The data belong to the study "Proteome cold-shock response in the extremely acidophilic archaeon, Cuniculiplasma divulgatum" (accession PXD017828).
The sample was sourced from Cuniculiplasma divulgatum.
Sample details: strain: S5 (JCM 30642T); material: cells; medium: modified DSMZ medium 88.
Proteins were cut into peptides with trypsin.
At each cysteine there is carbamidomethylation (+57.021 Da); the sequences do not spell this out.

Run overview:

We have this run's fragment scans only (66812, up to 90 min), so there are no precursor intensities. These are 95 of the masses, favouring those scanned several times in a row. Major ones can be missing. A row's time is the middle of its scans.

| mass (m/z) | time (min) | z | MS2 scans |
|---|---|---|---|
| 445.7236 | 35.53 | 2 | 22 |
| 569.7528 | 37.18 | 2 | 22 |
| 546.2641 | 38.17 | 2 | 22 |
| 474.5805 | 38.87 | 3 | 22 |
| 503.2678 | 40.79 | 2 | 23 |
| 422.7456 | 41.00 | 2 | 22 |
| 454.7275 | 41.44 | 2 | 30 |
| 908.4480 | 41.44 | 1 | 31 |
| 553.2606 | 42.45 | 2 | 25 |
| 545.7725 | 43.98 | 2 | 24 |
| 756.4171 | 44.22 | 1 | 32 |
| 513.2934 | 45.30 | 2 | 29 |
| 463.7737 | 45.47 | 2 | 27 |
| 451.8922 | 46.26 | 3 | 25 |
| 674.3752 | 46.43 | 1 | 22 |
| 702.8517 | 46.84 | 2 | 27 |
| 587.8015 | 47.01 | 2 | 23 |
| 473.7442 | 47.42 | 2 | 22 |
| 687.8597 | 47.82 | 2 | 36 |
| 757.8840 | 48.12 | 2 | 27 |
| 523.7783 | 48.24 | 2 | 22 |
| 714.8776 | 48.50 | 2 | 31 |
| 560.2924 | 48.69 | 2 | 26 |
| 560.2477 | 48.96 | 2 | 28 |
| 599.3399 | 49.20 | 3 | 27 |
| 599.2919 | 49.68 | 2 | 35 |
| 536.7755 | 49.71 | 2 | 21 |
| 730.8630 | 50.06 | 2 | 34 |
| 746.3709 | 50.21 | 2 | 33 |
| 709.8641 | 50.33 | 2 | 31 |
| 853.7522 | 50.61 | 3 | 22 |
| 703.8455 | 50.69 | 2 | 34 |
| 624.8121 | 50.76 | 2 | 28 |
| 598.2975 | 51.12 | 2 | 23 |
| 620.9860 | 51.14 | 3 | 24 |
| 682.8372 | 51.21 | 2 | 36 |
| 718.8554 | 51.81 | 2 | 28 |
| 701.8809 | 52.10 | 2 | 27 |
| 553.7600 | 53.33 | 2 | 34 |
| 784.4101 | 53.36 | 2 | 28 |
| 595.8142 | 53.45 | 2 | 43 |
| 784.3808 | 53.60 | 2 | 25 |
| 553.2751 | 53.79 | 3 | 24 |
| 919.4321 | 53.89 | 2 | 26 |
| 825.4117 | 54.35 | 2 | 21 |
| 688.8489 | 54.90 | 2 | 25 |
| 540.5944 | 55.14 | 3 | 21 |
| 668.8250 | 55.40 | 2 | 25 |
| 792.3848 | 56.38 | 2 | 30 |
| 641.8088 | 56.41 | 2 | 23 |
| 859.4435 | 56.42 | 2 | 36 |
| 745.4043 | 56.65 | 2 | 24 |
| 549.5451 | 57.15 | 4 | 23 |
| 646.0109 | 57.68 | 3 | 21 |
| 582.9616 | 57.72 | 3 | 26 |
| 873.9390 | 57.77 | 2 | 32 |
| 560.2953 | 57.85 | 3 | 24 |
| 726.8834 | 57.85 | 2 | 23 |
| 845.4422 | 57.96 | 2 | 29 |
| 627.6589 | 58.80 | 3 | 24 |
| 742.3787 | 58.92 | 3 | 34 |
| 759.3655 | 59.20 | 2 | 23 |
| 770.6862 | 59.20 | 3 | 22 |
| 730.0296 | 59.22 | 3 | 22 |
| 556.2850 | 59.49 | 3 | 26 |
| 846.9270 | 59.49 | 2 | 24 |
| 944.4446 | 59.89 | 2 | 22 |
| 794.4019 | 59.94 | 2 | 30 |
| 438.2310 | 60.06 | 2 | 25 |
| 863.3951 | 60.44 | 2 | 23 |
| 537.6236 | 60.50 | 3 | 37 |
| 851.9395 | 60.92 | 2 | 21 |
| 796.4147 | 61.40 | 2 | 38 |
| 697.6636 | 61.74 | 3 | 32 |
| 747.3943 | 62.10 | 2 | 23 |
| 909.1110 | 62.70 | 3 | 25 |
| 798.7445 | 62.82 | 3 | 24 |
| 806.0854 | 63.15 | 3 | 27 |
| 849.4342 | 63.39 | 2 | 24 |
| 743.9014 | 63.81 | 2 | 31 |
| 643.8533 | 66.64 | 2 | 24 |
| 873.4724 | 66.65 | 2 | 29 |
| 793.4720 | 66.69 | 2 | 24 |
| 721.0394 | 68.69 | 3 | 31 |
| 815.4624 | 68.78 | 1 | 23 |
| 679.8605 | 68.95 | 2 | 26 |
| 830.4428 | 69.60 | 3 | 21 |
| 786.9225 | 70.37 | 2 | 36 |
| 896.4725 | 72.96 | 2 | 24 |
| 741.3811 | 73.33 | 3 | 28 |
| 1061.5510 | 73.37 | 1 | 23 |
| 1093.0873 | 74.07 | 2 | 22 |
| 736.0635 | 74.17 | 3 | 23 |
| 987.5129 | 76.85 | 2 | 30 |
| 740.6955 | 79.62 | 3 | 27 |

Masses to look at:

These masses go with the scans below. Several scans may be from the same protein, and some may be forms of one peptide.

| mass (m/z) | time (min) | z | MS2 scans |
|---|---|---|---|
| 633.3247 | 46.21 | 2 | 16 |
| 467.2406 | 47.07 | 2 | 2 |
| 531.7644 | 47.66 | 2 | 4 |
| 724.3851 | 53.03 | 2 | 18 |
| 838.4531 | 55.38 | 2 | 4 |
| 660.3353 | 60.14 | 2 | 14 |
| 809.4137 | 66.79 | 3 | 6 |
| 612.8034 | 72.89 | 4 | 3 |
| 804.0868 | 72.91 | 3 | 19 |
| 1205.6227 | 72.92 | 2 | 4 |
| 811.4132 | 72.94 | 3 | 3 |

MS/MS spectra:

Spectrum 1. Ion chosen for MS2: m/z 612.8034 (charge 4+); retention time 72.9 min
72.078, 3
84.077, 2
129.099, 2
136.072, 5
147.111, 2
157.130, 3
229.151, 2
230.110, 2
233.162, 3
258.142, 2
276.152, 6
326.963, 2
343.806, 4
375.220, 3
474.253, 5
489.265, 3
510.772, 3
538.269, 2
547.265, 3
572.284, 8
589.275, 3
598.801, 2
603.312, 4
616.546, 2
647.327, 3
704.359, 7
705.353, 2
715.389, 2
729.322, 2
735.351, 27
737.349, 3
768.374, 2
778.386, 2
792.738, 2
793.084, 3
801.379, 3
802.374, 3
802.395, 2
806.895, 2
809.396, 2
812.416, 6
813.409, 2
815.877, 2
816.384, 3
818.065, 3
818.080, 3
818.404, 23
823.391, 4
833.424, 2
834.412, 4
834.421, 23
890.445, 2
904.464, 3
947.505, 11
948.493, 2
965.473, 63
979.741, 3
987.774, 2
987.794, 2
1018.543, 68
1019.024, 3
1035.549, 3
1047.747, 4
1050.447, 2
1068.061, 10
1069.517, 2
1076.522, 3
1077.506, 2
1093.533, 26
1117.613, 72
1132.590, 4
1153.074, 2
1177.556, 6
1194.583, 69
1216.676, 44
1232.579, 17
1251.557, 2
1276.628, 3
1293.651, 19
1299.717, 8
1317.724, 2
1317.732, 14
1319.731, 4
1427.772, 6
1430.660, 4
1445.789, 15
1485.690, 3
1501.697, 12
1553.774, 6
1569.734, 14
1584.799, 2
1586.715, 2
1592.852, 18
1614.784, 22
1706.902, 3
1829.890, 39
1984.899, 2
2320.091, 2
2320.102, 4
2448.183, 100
Fragment annotation: -
First choice: unassigned

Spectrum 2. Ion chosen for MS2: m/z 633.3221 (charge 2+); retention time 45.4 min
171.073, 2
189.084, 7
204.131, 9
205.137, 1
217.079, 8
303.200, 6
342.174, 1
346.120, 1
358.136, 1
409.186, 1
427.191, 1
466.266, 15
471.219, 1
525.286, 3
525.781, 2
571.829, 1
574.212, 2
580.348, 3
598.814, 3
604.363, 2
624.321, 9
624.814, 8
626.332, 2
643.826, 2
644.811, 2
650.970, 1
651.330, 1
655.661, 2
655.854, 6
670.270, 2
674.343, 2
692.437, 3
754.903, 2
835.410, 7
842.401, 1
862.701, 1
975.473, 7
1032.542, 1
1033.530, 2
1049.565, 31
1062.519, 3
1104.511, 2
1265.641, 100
Fragment annotation:
| m/z | ion |
|---|---|
| 204.131 | y2 +GK |
| 303.200 | y3 +V |
| 466.266 | y4 +Y |
| 692.437 | y6 +II |
| 1049.565 | y9 +ENN |
| 525.286 | y9++ |
| 217.079 | b2 +SE |
| 346.120 | b3 +E |
| 574.212 | b5 +NN |
| 1062.519 | b9 |
| 1032.542 | y9-NH3 |
| 670.270 | b6-NH3 |
| 189.084 | a2 |
| 624.321 | prec-H2O++ |
| 624.814 | prec-NH3++ |
| 1265.641 | prec |
| 358.136 | int(ENN) |
| 471.219 | int(ENNI) |
| 205.137 | y2 13C |
First choice: SEENNIIYVGK (99%)

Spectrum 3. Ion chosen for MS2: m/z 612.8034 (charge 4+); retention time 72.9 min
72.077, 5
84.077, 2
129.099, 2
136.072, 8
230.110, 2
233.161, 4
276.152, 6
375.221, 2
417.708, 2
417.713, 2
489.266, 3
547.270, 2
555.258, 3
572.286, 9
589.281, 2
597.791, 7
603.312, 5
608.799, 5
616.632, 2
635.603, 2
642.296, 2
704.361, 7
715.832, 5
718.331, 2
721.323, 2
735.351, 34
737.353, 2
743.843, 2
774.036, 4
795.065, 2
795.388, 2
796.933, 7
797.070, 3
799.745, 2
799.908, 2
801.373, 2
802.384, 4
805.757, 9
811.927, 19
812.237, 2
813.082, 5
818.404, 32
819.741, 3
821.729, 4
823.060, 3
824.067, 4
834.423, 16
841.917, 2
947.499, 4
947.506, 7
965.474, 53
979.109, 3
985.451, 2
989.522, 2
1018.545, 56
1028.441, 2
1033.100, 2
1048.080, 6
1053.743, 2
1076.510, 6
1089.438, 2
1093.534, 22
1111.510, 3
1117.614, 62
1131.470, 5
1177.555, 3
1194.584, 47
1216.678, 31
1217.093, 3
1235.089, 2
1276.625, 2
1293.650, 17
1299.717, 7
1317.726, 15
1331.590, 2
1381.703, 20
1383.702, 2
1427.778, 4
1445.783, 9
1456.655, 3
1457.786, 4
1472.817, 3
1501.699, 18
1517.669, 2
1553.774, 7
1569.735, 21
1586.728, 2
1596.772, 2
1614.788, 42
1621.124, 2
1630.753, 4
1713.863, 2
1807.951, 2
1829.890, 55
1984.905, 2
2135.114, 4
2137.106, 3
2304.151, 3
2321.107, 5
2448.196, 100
Fragment annotation: -
First choice: not identified

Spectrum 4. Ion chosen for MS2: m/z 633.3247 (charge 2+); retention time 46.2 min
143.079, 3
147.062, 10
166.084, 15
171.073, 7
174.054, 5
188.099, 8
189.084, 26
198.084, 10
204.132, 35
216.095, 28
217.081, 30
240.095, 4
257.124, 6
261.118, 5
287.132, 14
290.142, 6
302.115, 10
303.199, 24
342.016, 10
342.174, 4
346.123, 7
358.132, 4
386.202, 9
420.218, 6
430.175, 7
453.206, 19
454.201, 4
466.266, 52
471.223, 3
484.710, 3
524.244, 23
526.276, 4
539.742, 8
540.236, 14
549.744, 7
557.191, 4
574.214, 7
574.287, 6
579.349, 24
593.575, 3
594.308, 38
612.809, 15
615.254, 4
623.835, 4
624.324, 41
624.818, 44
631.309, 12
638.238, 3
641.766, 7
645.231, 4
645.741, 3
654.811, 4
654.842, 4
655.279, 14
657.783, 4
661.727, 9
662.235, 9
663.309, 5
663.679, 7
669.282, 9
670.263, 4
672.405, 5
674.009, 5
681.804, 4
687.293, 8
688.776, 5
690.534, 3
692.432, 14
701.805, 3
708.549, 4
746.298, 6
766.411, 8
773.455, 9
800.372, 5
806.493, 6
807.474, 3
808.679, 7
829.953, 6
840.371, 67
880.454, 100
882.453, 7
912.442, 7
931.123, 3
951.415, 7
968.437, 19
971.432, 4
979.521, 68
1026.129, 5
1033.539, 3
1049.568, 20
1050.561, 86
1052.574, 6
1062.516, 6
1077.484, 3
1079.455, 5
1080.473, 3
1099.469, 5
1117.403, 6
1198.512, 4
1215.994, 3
Same precursor as scan 2. The peaks in common include that scan's b3, b5, b9, y2, y3, y4, y6 and y9.
Fragment annotation:
| m/z | ion |
|---|---|
| 204.132 | y2 +GK |
| 303.199 | y3 +V |
| 466.266 | y4 +Y |
| 579.349 | y5 +I |
| 692.432 | y6 +I |
| 806.493 | y7 +N |
| 1049.568 | y9 +EN |
| 217.081 | b2 +SE |
| 346.123 | b3 +E |
| 574.214 | b5 +NN |
| 687.293 | b6 +I |
| 800.372 | b7 +I |
| 1062.516 | b9 +YV |
| 557.191 | b5-NH3 |
| 669.282 | b6-H2O |
| 670.263 | b6-NH3 |
| 189.084 | a2 |
| 624.324 | prec-H2O++ |
| 624.818 | prec-NH3++ |
| 342.174 | int(NNI) |
| 358.132 | int(ENN) |
First choice: SEENNIIYVGK (99%)
Probable co-eluting peptide: NTAVNDITYVR, 2+, precursor 633.32. Ions: b2 216.095, b3 287.132, b4 386.202, y6 766.411, y7 880.454, y8 979.521, y9 1050.561

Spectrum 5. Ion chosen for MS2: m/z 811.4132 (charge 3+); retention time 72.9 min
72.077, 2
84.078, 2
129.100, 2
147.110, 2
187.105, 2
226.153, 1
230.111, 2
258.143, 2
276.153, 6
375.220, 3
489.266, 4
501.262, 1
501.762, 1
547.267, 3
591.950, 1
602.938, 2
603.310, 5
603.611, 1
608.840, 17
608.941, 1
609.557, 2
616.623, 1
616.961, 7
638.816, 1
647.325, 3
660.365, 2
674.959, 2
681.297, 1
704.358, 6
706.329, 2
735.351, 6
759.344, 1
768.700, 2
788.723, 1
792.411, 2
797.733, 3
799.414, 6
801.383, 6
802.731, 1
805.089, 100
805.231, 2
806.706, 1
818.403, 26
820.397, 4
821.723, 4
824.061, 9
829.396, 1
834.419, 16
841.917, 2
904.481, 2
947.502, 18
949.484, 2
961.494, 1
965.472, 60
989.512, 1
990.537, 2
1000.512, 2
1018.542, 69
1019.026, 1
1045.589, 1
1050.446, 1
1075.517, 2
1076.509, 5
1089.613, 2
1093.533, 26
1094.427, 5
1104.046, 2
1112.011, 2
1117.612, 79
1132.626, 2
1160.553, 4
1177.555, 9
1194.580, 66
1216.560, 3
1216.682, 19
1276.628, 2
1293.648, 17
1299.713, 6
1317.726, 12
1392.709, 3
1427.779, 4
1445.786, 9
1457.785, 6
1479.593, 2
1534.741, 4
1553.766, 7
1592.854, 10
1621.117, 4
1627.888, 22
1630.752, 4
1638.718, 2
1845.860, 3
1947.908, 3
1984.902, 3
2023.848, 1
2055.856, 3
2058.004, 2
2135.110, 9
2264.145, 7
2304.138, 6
Fragment annotation: -
First choice: unknown

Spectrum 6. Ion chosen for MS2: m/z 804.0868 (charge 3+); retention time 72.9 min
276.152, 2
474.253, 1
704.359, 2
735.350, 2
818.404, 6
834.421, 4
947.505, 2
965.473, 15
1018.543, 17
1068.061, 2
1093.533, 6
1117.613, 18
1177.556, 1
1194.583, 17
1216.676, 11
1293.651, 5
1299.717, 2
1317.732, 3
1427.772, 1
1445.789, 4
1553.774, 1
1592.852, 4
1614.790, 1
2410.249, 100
Fragment annotation:
| m/z | ion |
|---|---|
| 276.152 | y2 +EK |
| 704.359 | y6 |
| 818.404 | y7 +N |
| 965.473 | y8 +F |
| 1093.533 | y9 +Q |
| 1194.583 | y10 +T |
| 1293.651 | y11 +V |
| 735.350 | b6 |
| 834.421 | b7 +V |
| 947.505 | b8 +L |
| 474.253 | b8++ |
| 1018.543 | b9 +A |
| 1117.613 | b10 +V |
| 1216.676 | b11 +V |
| 1317.732 | b12 +T |
| 1445.789 | b13 +Q |
| 1592.852 | b14 +F |
| 1068.061 | b19++ |
| 1177.556 | y10-NH3 |
| 1299.717 | b12-H2O |
| 1427.772 | b13-H2O |
| 2410.249 | prec |
First choice: KPTMNYVLAVVTQFNTNNVEK (99%)

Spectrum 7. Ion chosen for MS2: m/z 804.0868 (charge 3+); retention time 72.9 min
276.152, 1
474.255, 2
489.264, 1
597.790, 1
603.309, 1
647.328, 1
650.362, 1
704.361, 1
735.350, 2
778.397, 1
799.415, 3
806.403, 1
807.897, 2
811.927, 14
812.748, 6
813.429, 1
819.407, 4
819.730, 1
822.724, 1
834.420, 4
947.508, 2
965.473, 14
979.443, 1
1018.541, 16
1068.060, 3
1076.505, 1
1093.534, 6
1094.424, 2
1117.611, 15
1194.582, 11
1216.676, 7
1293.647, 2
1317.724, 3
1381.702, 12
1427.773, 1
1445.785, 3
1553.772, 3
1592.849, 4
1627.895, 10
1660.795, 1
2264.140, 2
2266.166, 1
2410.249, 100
Same precursor as scan 6 and at about the same time. The peaks in common include that scan's b14, b19++, y2, y6, y8, y9, y10 and y11.
Fragment annotation:
| m/z | ion |
|---|---|
| 276.152 | y2 +EK |
| 489.264 | y4 +NV |
| 603.309 | y5 +N |
| 704.361 | y6 +T |
| 965.473 | y8 +FN |
| 1093.534 | y9 +Q |
| 1194.582 | y10 +T |
| 597.790 | y10++ |
| 1293.647 | y11 +V |
| 647.328 | y11++ |
| 735.350 | b6 |
| 834.420 | b7 +V |
| 947.508 | b8 +L |
| 474.255 | b8++ |
| 1018.541 | b9 +A |
| 1117.611 | b10 +V |
| 1216.676 | b11 +V |
| 1317.724 | b12 +T |
| 1445.785 | b13 +Q |
| 1592.849 | b14 +F |
| 1068.060 | b19++ |
| 2264.140 | b20 +E |
| 1076.505 | y9-NH3 |
| 650.362 | b12-H2O++ |
| 1427.773 | b13-H2O |
| 2410.249 | prec |
First choice: KPTMNYVLAVVTQFNTNNVEK (99%)

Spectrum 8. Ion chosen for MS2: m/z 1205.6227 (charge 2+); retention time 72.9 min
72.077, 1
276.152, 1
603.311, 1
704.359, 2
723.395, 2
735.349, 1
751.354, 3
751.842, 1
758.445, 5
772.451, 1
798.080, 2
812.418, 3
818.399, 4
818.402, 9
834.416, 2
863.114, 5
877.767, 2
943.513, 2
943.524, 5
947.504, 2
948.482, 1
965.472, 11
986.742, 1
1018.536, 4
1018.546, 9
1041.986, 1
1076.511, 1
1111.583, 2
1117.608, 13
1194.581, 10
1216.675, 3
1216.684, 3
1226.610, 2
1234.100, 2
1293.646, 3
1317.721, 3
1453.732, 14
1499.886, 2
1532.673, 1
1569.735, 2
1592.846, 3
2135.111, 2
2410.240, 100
The same neutral mass as scan 6, at another charge and at about the same time. Shared peaks include that scan's b12, b14, y2, y6, y7, y8, y10 and y11.
Fragment annotation:
| m/z | ion |
|---|---|
| 276.152 | y2 +EK |
| 603.311 | y5 +NNV |
| 704.359 | y6 +T |
| 818.402 | y7 +N |
| 965.472 | y8 +F |
| 1194.581 | y10 +TQ |
| 1293.646 | y11 +V |
| 735.349 | b6 |
| 834.416 | b7 +V |
| 947.504 | b8 +L |
| 1018.536 | b9 +A |
| 1117.608 | b10 +V |
| 1216.675 | b11 +V |
| 1317.721 | b12 +T |
| 723.395 | b13++ +Q |
| 1592.846 | b14 +F |
| 2135.111 | b19 |
| 1076.511 | y9-NH3 |
| 2410.240 | prec |
First choice: KPTMNYVLAVVTQFNTNNVEK (99%)

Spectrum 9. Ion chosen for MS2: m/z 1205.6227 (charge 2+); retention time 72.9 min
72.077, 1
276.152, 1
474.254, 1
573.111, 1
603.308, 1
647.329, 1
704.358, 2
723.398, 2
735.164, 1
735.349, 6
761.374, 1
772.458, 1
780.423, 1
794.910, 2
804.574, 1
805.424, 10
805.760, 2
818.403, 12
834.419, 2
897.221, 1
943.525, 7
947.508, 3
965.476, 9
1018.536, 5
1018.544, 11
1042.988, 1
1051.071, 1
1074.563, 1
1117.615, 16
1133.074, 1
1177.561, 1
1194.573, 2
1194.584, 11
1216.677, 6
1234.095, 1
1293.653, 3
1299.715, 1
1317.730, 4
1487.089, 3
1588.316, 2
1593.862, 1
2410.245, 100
Same precursor as scan 8 and at about the same time. Recurring here: that scan's b13++, y2, y5, y6, y7, y8, y10 and y11.
Fragment annotation:
| m/z | ion |
|---|---|
| 276.152 | y2 +EK |
| 603.308 | y5 +NNV |
| 704.358 | y6 +T |
| 818.403 | y7 +N |
| 965.476 | y8 +F |
| 1194.573 | y10 +TQ |
| 1293.653 | y11 +V |
| 647.329 | y11++ |
| 735.349 | b6 |
| 834.419 | b7 +V |
| 947.508 | b8 +L |
| 1018.536 | b9 +A |
| 1117.615 | b10 +V |
| 1216.677 | b11 +V |
| 1317.730 | b12 +T |
| 723.398 | b13++ +Q |
| 1177.561 | y10-NH3 |
| 1133.074 | y20-NH3++ |
| 1299.715 | b12-H2O |
| 2410.245 | prec |
First choice: KPTMNYVLAVVTQFNTNNVEK (99%)

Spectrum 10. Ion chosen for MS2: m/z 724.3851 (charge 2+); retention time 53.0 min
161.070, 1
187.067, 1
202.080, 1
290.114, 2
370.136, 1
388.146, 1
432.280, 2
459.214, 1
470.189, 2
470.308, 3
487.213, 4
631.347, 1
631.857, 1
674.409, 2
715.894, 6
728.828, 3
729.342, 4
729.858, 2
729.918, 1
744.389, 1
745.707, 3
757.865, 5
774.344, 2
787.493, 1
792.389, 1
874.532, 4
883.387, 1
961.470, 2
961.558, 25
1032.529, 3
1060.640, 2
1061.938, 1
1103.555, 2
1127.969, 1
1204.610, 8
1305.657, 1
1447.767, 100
Fragment annotation:
| m/z | ion |
|---|---|
| 432.280 | y4 |
| 674.409 | y6 +EI |
| 787.493 | y7 +I |
| 874.532 | y8 +S |
| 961.558 | y9 +S |
| 1060.640 | y10 +V |
| 631.347 | y12++ +SN |
| 388.146 | b4 |
| 487.213 | b5 +V |
| 370.136 | b4-H2O |
| 470.189 | b5-NH3 |
| 1447.767 | prec |
First choice: GESNVSSIEITIAK (99%)

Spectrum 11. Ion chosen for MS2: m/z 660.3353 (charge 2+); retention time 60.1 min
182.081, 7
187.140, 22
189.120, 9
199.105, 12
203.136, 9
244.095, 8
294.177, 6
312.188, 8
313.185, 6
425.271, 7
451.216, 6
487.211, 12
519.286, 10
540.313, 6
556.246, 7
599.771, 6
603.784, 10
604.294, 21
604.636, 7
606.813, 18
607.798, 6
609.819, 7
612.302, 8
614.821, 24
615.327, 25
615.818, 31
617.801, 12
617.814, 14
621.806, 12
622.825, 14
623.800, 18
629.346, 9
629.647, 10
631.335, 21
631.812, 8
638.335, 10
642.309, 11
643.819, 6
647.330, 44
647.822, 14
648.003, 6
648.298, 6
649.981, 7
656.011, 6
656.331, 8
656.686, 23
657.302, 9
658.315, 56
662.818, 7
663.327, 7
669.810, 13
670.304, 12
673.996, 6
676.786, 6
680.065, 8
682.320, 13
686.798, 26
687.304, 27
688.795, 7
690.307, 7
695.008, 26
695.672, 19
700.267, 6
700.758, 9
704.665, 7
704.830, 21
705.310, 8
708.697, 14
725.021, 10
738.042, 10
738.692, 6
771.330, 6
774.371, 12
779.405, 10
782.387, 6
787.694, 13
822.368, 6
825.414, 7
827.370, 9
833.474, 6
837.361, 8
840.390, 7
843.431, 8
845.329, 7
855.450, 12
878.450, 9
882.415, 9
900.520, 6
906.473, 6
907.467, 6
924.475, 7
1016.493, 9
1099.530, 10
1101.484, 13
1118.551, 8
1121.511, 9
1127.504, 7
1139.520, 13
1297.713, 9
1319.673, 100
Fragment annotation:
| m/z | ion |
|---|---|
| 203.136 | y2 +IA |
| 833.474 | y8 |
| 487.211 | b5 |
| 774.371 | b8 +SSI |
| 1016.493 | b10 +EI |
| 556.246 | b6-H2O |
| 1099.530 | b11-H2O |
| 1319.673 | prec |
First choice: GESNVSSIEITIA (55%)

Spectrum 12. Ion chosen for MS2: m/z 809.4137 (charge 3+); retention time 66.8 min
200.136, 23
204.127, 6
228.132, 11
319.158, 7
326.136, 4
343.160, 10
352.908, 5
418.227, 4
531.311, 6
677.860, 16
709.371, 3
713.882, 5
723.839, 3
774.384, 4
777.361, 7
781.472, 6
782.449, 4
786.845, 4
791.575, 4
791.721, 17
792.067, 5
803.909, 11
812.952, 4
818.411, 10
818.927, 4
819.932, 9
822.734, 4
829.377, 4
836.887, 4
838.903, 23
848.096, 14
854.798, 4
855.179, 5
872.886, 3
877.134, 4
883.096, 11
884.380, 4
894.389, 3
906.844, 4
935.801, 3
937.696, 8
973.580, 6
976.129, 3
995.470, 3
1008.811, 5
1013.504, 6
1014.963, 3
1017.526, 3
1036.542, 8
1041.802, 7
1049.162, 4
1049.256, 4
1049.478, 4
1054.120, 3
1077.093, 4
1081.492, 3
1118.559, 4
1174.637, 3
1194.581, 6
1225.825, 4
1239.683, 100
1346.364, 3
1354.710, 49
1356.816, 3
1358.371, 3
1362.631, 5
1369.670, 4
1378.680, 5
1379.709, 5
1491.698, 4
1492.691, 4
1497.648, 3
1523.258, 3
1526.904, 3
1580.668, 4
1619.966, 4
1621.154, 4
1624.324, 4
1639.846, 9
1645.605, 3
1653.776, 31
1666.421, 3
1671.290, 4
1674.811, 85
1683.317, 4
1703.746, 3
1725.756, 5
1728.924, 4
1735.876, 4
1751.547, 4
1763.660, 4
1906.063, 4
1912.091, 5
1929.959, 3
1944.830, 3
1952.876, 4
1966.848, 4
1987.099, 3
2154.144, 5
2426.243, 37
Fragment annotation:
| m/z | ion |
|---|---|
| 818.411 | y7 |
| 1194.581 | y10 +TQF |
| 1017.526 | b9-NH3 |
| 2426.243 | prec |
First choice: KPTM[Oxidation]NYVLAVVTQFNTNNVEK (60%); or VFPLHYSYDGVIKSCERSLR (10%)

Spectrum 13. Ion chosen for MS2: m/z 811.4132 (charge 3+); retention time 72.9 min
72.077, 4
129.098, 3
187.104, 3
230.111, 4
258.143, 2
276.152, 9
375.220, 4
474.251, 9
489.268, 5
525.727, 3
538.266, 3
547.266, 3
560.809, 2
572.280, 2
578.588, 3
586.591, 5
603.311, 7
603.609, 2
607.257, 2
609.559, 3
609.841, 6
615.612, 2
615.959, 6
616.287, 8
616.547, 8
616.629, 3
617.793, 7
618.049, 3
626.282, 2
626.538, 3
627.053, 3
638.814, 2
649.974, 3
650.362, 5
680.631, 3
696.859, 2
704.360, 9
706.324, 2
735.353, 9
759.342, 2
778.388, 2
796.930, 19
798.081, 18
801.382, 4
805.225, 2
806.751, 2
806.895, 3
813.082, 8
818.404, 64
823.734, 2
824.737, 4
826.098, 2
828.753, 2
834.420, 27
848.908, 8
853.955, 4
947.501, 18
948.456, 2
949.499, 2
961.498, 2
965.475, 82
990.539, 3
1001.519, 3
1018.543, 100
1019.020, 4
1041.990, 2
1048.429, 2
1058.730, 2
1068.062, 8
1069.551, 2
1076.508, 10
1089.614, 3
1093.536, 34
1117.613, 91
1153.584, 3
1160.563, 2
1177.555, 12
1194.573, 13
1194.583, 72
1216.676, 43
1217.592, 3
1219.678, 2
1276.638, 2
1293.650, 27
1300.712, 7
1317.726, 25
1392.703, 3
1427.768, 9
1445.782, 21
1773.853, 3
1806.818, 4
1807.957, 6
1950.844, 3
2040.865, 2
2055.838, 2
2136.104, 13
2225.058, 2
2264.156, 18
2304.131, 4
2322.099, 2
Fragment annotation: -
First choice: unassigned

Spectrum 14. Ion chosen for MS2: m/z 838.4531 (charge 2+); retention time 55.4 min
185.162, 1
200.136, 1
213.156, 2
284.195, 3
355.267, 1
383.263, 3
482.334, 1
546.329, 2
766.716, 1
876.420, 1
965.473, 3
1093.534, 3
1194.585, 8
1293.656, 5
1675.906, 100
Compared with scan 8, this peptide measures about 734.34 Da lighter. Shared peaks include scan 8's y8, y10 and y11. Shifted by that mass: scan 8's b9 to 284.195 (b3 here), b10 to 383.263 (b4 here), b11 to 482.334 (b5 here).
Fragment annotation:
| m/z | ion |
|---|---|
| 965.473 | y8 |
| 1093.534 | y9 +Q |
| 1194.585 | y10 +T |
| 1293.656 | y11 +V |
| 213.156 | b2 +VL |
| 284.195 | b3 +A |
| 383.263 | b4 +V |
| 482.334 | b5 +V |
| 185.162 | a2 |
| 1675.906 | prec |
First choice: VLAVVTQFNTNNVEK (90%)

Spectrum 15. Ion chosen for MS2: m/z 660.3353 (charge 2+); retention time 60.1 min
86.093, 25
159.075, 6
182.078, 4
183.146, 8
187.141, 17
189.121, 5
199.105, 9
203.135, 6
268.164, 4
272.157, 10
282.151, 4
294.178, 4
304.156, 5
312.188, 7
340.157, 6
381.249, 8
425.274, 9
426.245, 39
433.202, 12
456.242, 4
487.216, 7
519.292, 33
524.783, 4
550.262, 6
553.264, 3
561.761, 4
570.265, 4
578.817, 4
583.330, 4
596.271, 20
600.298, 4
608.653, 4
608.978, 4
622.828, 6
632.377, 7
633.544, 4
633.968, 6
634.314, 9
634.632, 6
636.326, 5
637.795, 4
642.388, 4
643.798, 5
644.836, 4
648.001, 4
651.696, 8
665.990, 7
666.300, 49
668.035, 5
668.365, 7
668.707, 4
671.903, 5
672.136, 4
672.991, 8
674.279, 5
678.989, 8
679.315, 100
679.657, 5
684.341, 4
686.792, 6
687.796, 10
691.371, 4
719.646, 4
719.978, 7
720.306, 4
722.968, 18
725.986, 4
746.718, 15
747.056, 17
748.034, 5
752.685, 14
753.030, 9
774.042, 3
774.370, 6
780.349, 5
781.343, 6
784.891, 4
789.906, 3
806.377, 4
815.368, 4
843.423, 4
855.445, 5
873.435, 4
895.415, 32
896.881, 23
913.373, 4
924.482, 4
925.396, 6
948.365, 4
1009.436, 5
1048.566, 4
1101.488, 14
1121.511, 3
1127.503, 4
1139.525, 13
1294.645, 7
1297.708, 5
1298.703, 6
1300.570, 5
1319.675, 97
Fragment annotation: -
First choice: no confident match

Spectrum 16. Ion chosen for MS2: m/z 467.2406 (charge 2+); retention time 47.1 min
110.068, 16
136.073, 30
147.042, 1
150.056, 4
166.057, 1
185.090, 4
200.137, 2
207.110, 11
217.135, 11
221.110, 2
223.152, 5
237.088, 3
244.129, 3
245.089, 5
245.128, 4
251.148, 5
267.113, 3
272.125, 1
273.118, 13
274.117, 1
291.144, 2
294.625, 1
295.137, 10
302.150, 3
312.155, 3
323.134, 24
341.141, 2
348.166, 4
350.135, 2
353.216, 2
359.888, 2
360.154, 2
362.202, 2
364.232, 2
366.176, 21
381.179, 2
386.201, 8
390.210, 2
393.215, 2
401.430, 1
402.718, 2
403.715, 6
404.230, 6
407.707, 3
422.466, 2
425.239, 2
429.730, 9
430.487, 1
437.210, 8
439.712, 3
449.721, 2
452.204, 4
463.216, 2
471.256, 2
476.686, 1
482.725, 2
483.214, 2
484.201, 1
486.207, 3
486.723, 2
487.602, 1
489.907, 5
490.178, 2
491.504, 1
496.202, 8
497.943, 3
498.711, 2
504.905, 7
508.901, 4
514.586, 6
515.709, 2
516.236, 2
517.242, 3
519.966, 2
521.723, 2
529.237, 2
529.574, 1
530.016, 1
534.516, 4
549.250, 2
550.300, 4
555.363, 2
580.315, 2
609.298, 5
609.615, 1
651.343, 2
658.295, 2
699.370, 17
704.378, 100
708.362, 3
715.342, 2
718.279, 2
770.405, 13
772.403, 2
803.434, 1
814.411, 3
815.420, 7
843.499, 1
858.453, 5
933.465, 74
Fragment annotation:
| m/z | ion |
|---|---|
| 221.110 | y2 +TT |
| 471.256 | y4 +HI |
| 699.370 | y6 +DI |
| 770.405 | y7 +A |
| 350.135 | b3 +YAD |
| 463.216 | b4 +I |
| 814.411 | b7 +HIT |
| 407.707 | b7++ |
| 207.110 | a2 |
| 933.465 | prec |
| 136.073 | immonium Y |
First choice: YADIHITT (65%)

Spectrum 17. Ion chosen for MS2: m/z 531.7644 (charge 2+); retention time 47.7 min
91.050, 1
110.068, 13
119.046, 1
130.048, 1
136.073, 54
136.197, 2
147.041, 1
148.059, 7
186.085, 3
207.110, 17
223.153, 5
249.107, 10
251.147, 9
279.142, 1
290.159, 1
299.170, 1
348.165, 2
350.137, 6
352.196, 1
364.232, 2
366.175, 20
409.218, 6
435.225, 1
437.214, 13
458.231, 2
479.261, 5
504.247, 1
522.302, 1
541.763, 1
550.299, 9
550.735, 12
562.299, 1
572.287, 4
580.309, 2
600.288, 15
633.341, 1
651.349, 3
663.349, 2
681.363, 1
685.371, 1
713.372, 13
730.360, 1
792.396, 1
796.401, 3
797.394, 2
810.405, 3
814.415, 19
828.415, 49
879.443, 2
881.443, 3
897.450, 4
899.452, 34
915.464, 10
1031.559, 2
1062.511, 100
Fragment annotation:
| m/z | ion |
|---|---|
| 148.059 | y1 +E |
| 249.107 | y2 +T |
| 828.415 | y7 |
| 899.452 | y8 +A |
| 350.137 | b3 +YAD |
| 600.288 | b5 +IH |
| 713.372 | b6 +I |
| 814.415 | b7 +T |
| 915.464 | b8 +T |
| 458.231 | b8++ |
| 130.048 | y1-H2O |
| 810.405 | y7-H2O |
| 881.443 | y8-H2O |
| 796.401 | b7-H2O |
| 897.450 | b8-H2O |
| 207.110 | a2 |
| 572.287 | a5 |
| 685.371 | a6 |
| 1062.511 | prec |
| 437.214 | int(ADIH) |
| 479.261 | int(DIHI) |
| 136.073 | immonium Y |
First choice: YADIHITTE (90%)

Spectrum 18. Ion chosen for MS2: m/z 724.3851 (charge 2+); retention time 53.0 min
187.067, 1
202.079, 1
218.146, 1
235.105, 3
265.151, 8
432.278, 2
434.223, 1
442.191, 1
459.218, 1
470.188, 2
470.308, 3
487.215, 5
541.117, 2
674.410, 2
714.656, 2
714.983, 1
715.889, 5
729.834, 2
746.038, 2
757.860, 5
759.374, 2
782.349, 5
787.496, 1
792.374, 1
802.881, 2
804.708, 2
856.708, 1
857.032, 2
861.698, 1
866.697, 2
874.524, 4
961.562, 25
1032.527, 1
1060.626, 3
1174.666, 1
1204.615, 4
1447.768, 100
The same precursor as scan 10 and at about the same time. Shared peaks include that scan's b5, y4, y6, y7, y8, y9 and y10.
Fragment annotation:
| m/z | ion |
|---|---|
| 218.146 | y2 +AK |
| 432.278 | y4 +TI |
| 674.410 | y6 +EI |
| 787.496 | y7 +I |
| 874.524 | y8 +S |
| 961.562 | y9 +S |
| 1060.626 | y10 +V |
| 1174.666 | y11 +N |
| 487.215 | b5 |
| 470.188 | b5-NH3 |
| 459.218 | a5 |
| 1447.768 | prec |
First choice: GESNVSSIEITIAK (99%)

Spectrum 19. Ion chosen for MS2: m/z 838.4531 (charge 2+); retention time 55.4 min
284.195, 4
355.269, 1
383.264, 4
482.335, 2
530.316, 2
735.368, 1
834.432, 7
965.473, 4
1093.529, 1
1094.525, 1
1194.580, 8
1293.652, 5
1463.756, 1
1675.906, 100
The same precursor as scan 14 and at about the same time. Shared peaks include scan 14's b3, b4, b5, y8, y9, y10 and y11.
Fragment annotation:
| m/z | ion |
|---|---|
| 965.473 | y8 |
| 1093.529 | y9 +Q |
| 1194.580 | y10 +T |
| 1293.652 | y11 +V |
| 1463.756 | y13 +AV |
| 284.195 | b3 +VLA |
| 383.264 | b4 +V |
| 482.335 | b5 +V |
| 355.269 | a4 |
| 1675.906 | prec |
| 1094.525 | y9 13C |
First choice: VLAVVTQFNTNNVEK (90%)

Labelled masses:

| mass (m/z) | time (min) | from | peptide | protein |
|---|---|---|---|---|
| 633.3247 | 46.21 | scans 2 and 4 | SEENNIIYVGK | albA |
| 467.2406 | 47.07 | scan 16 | YADIHITT (uncertain) | albA, if the peptide is right |
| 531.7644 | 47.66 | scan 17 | YADIHITTE | albA |
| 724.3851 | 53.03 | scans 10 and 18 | GESNVSSIEITIAK | albA |
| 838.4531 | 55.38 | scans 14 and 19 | VLAVVTQFNTNNVEK | albA |
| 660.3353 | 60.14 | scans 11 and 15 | GESNVSSIEITIA (uncertain) | albA, if the peptide is right |
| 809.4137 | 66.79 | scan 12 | KPTM[Oxidation]NYVLAVVTQFNTNNVEK (uncertain) | albA, if the peptide is right |
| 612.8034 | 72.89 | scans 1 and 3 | no label | - |
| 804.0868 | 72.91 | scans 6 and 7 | KPTMNYVLAVVTQFNTNNVEK | albA |
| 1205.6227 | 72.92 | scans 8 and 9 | KPTMNYVLAVVTQFNTNNVEK | albA |
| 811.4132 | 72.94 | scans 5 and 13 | no label | - |

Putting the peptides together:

- Scans 2, 4, 6, 7, 8, 9, 10, 14, 17, 18 and 19: 5 peptides of DNA/RNA-binding protein Alba (albA, A0A1N5TRA8). These scans cover residues 2-33, 63-71 and 78-91 of its 91 residues. Scans 11, 12 and 16 may belong here too.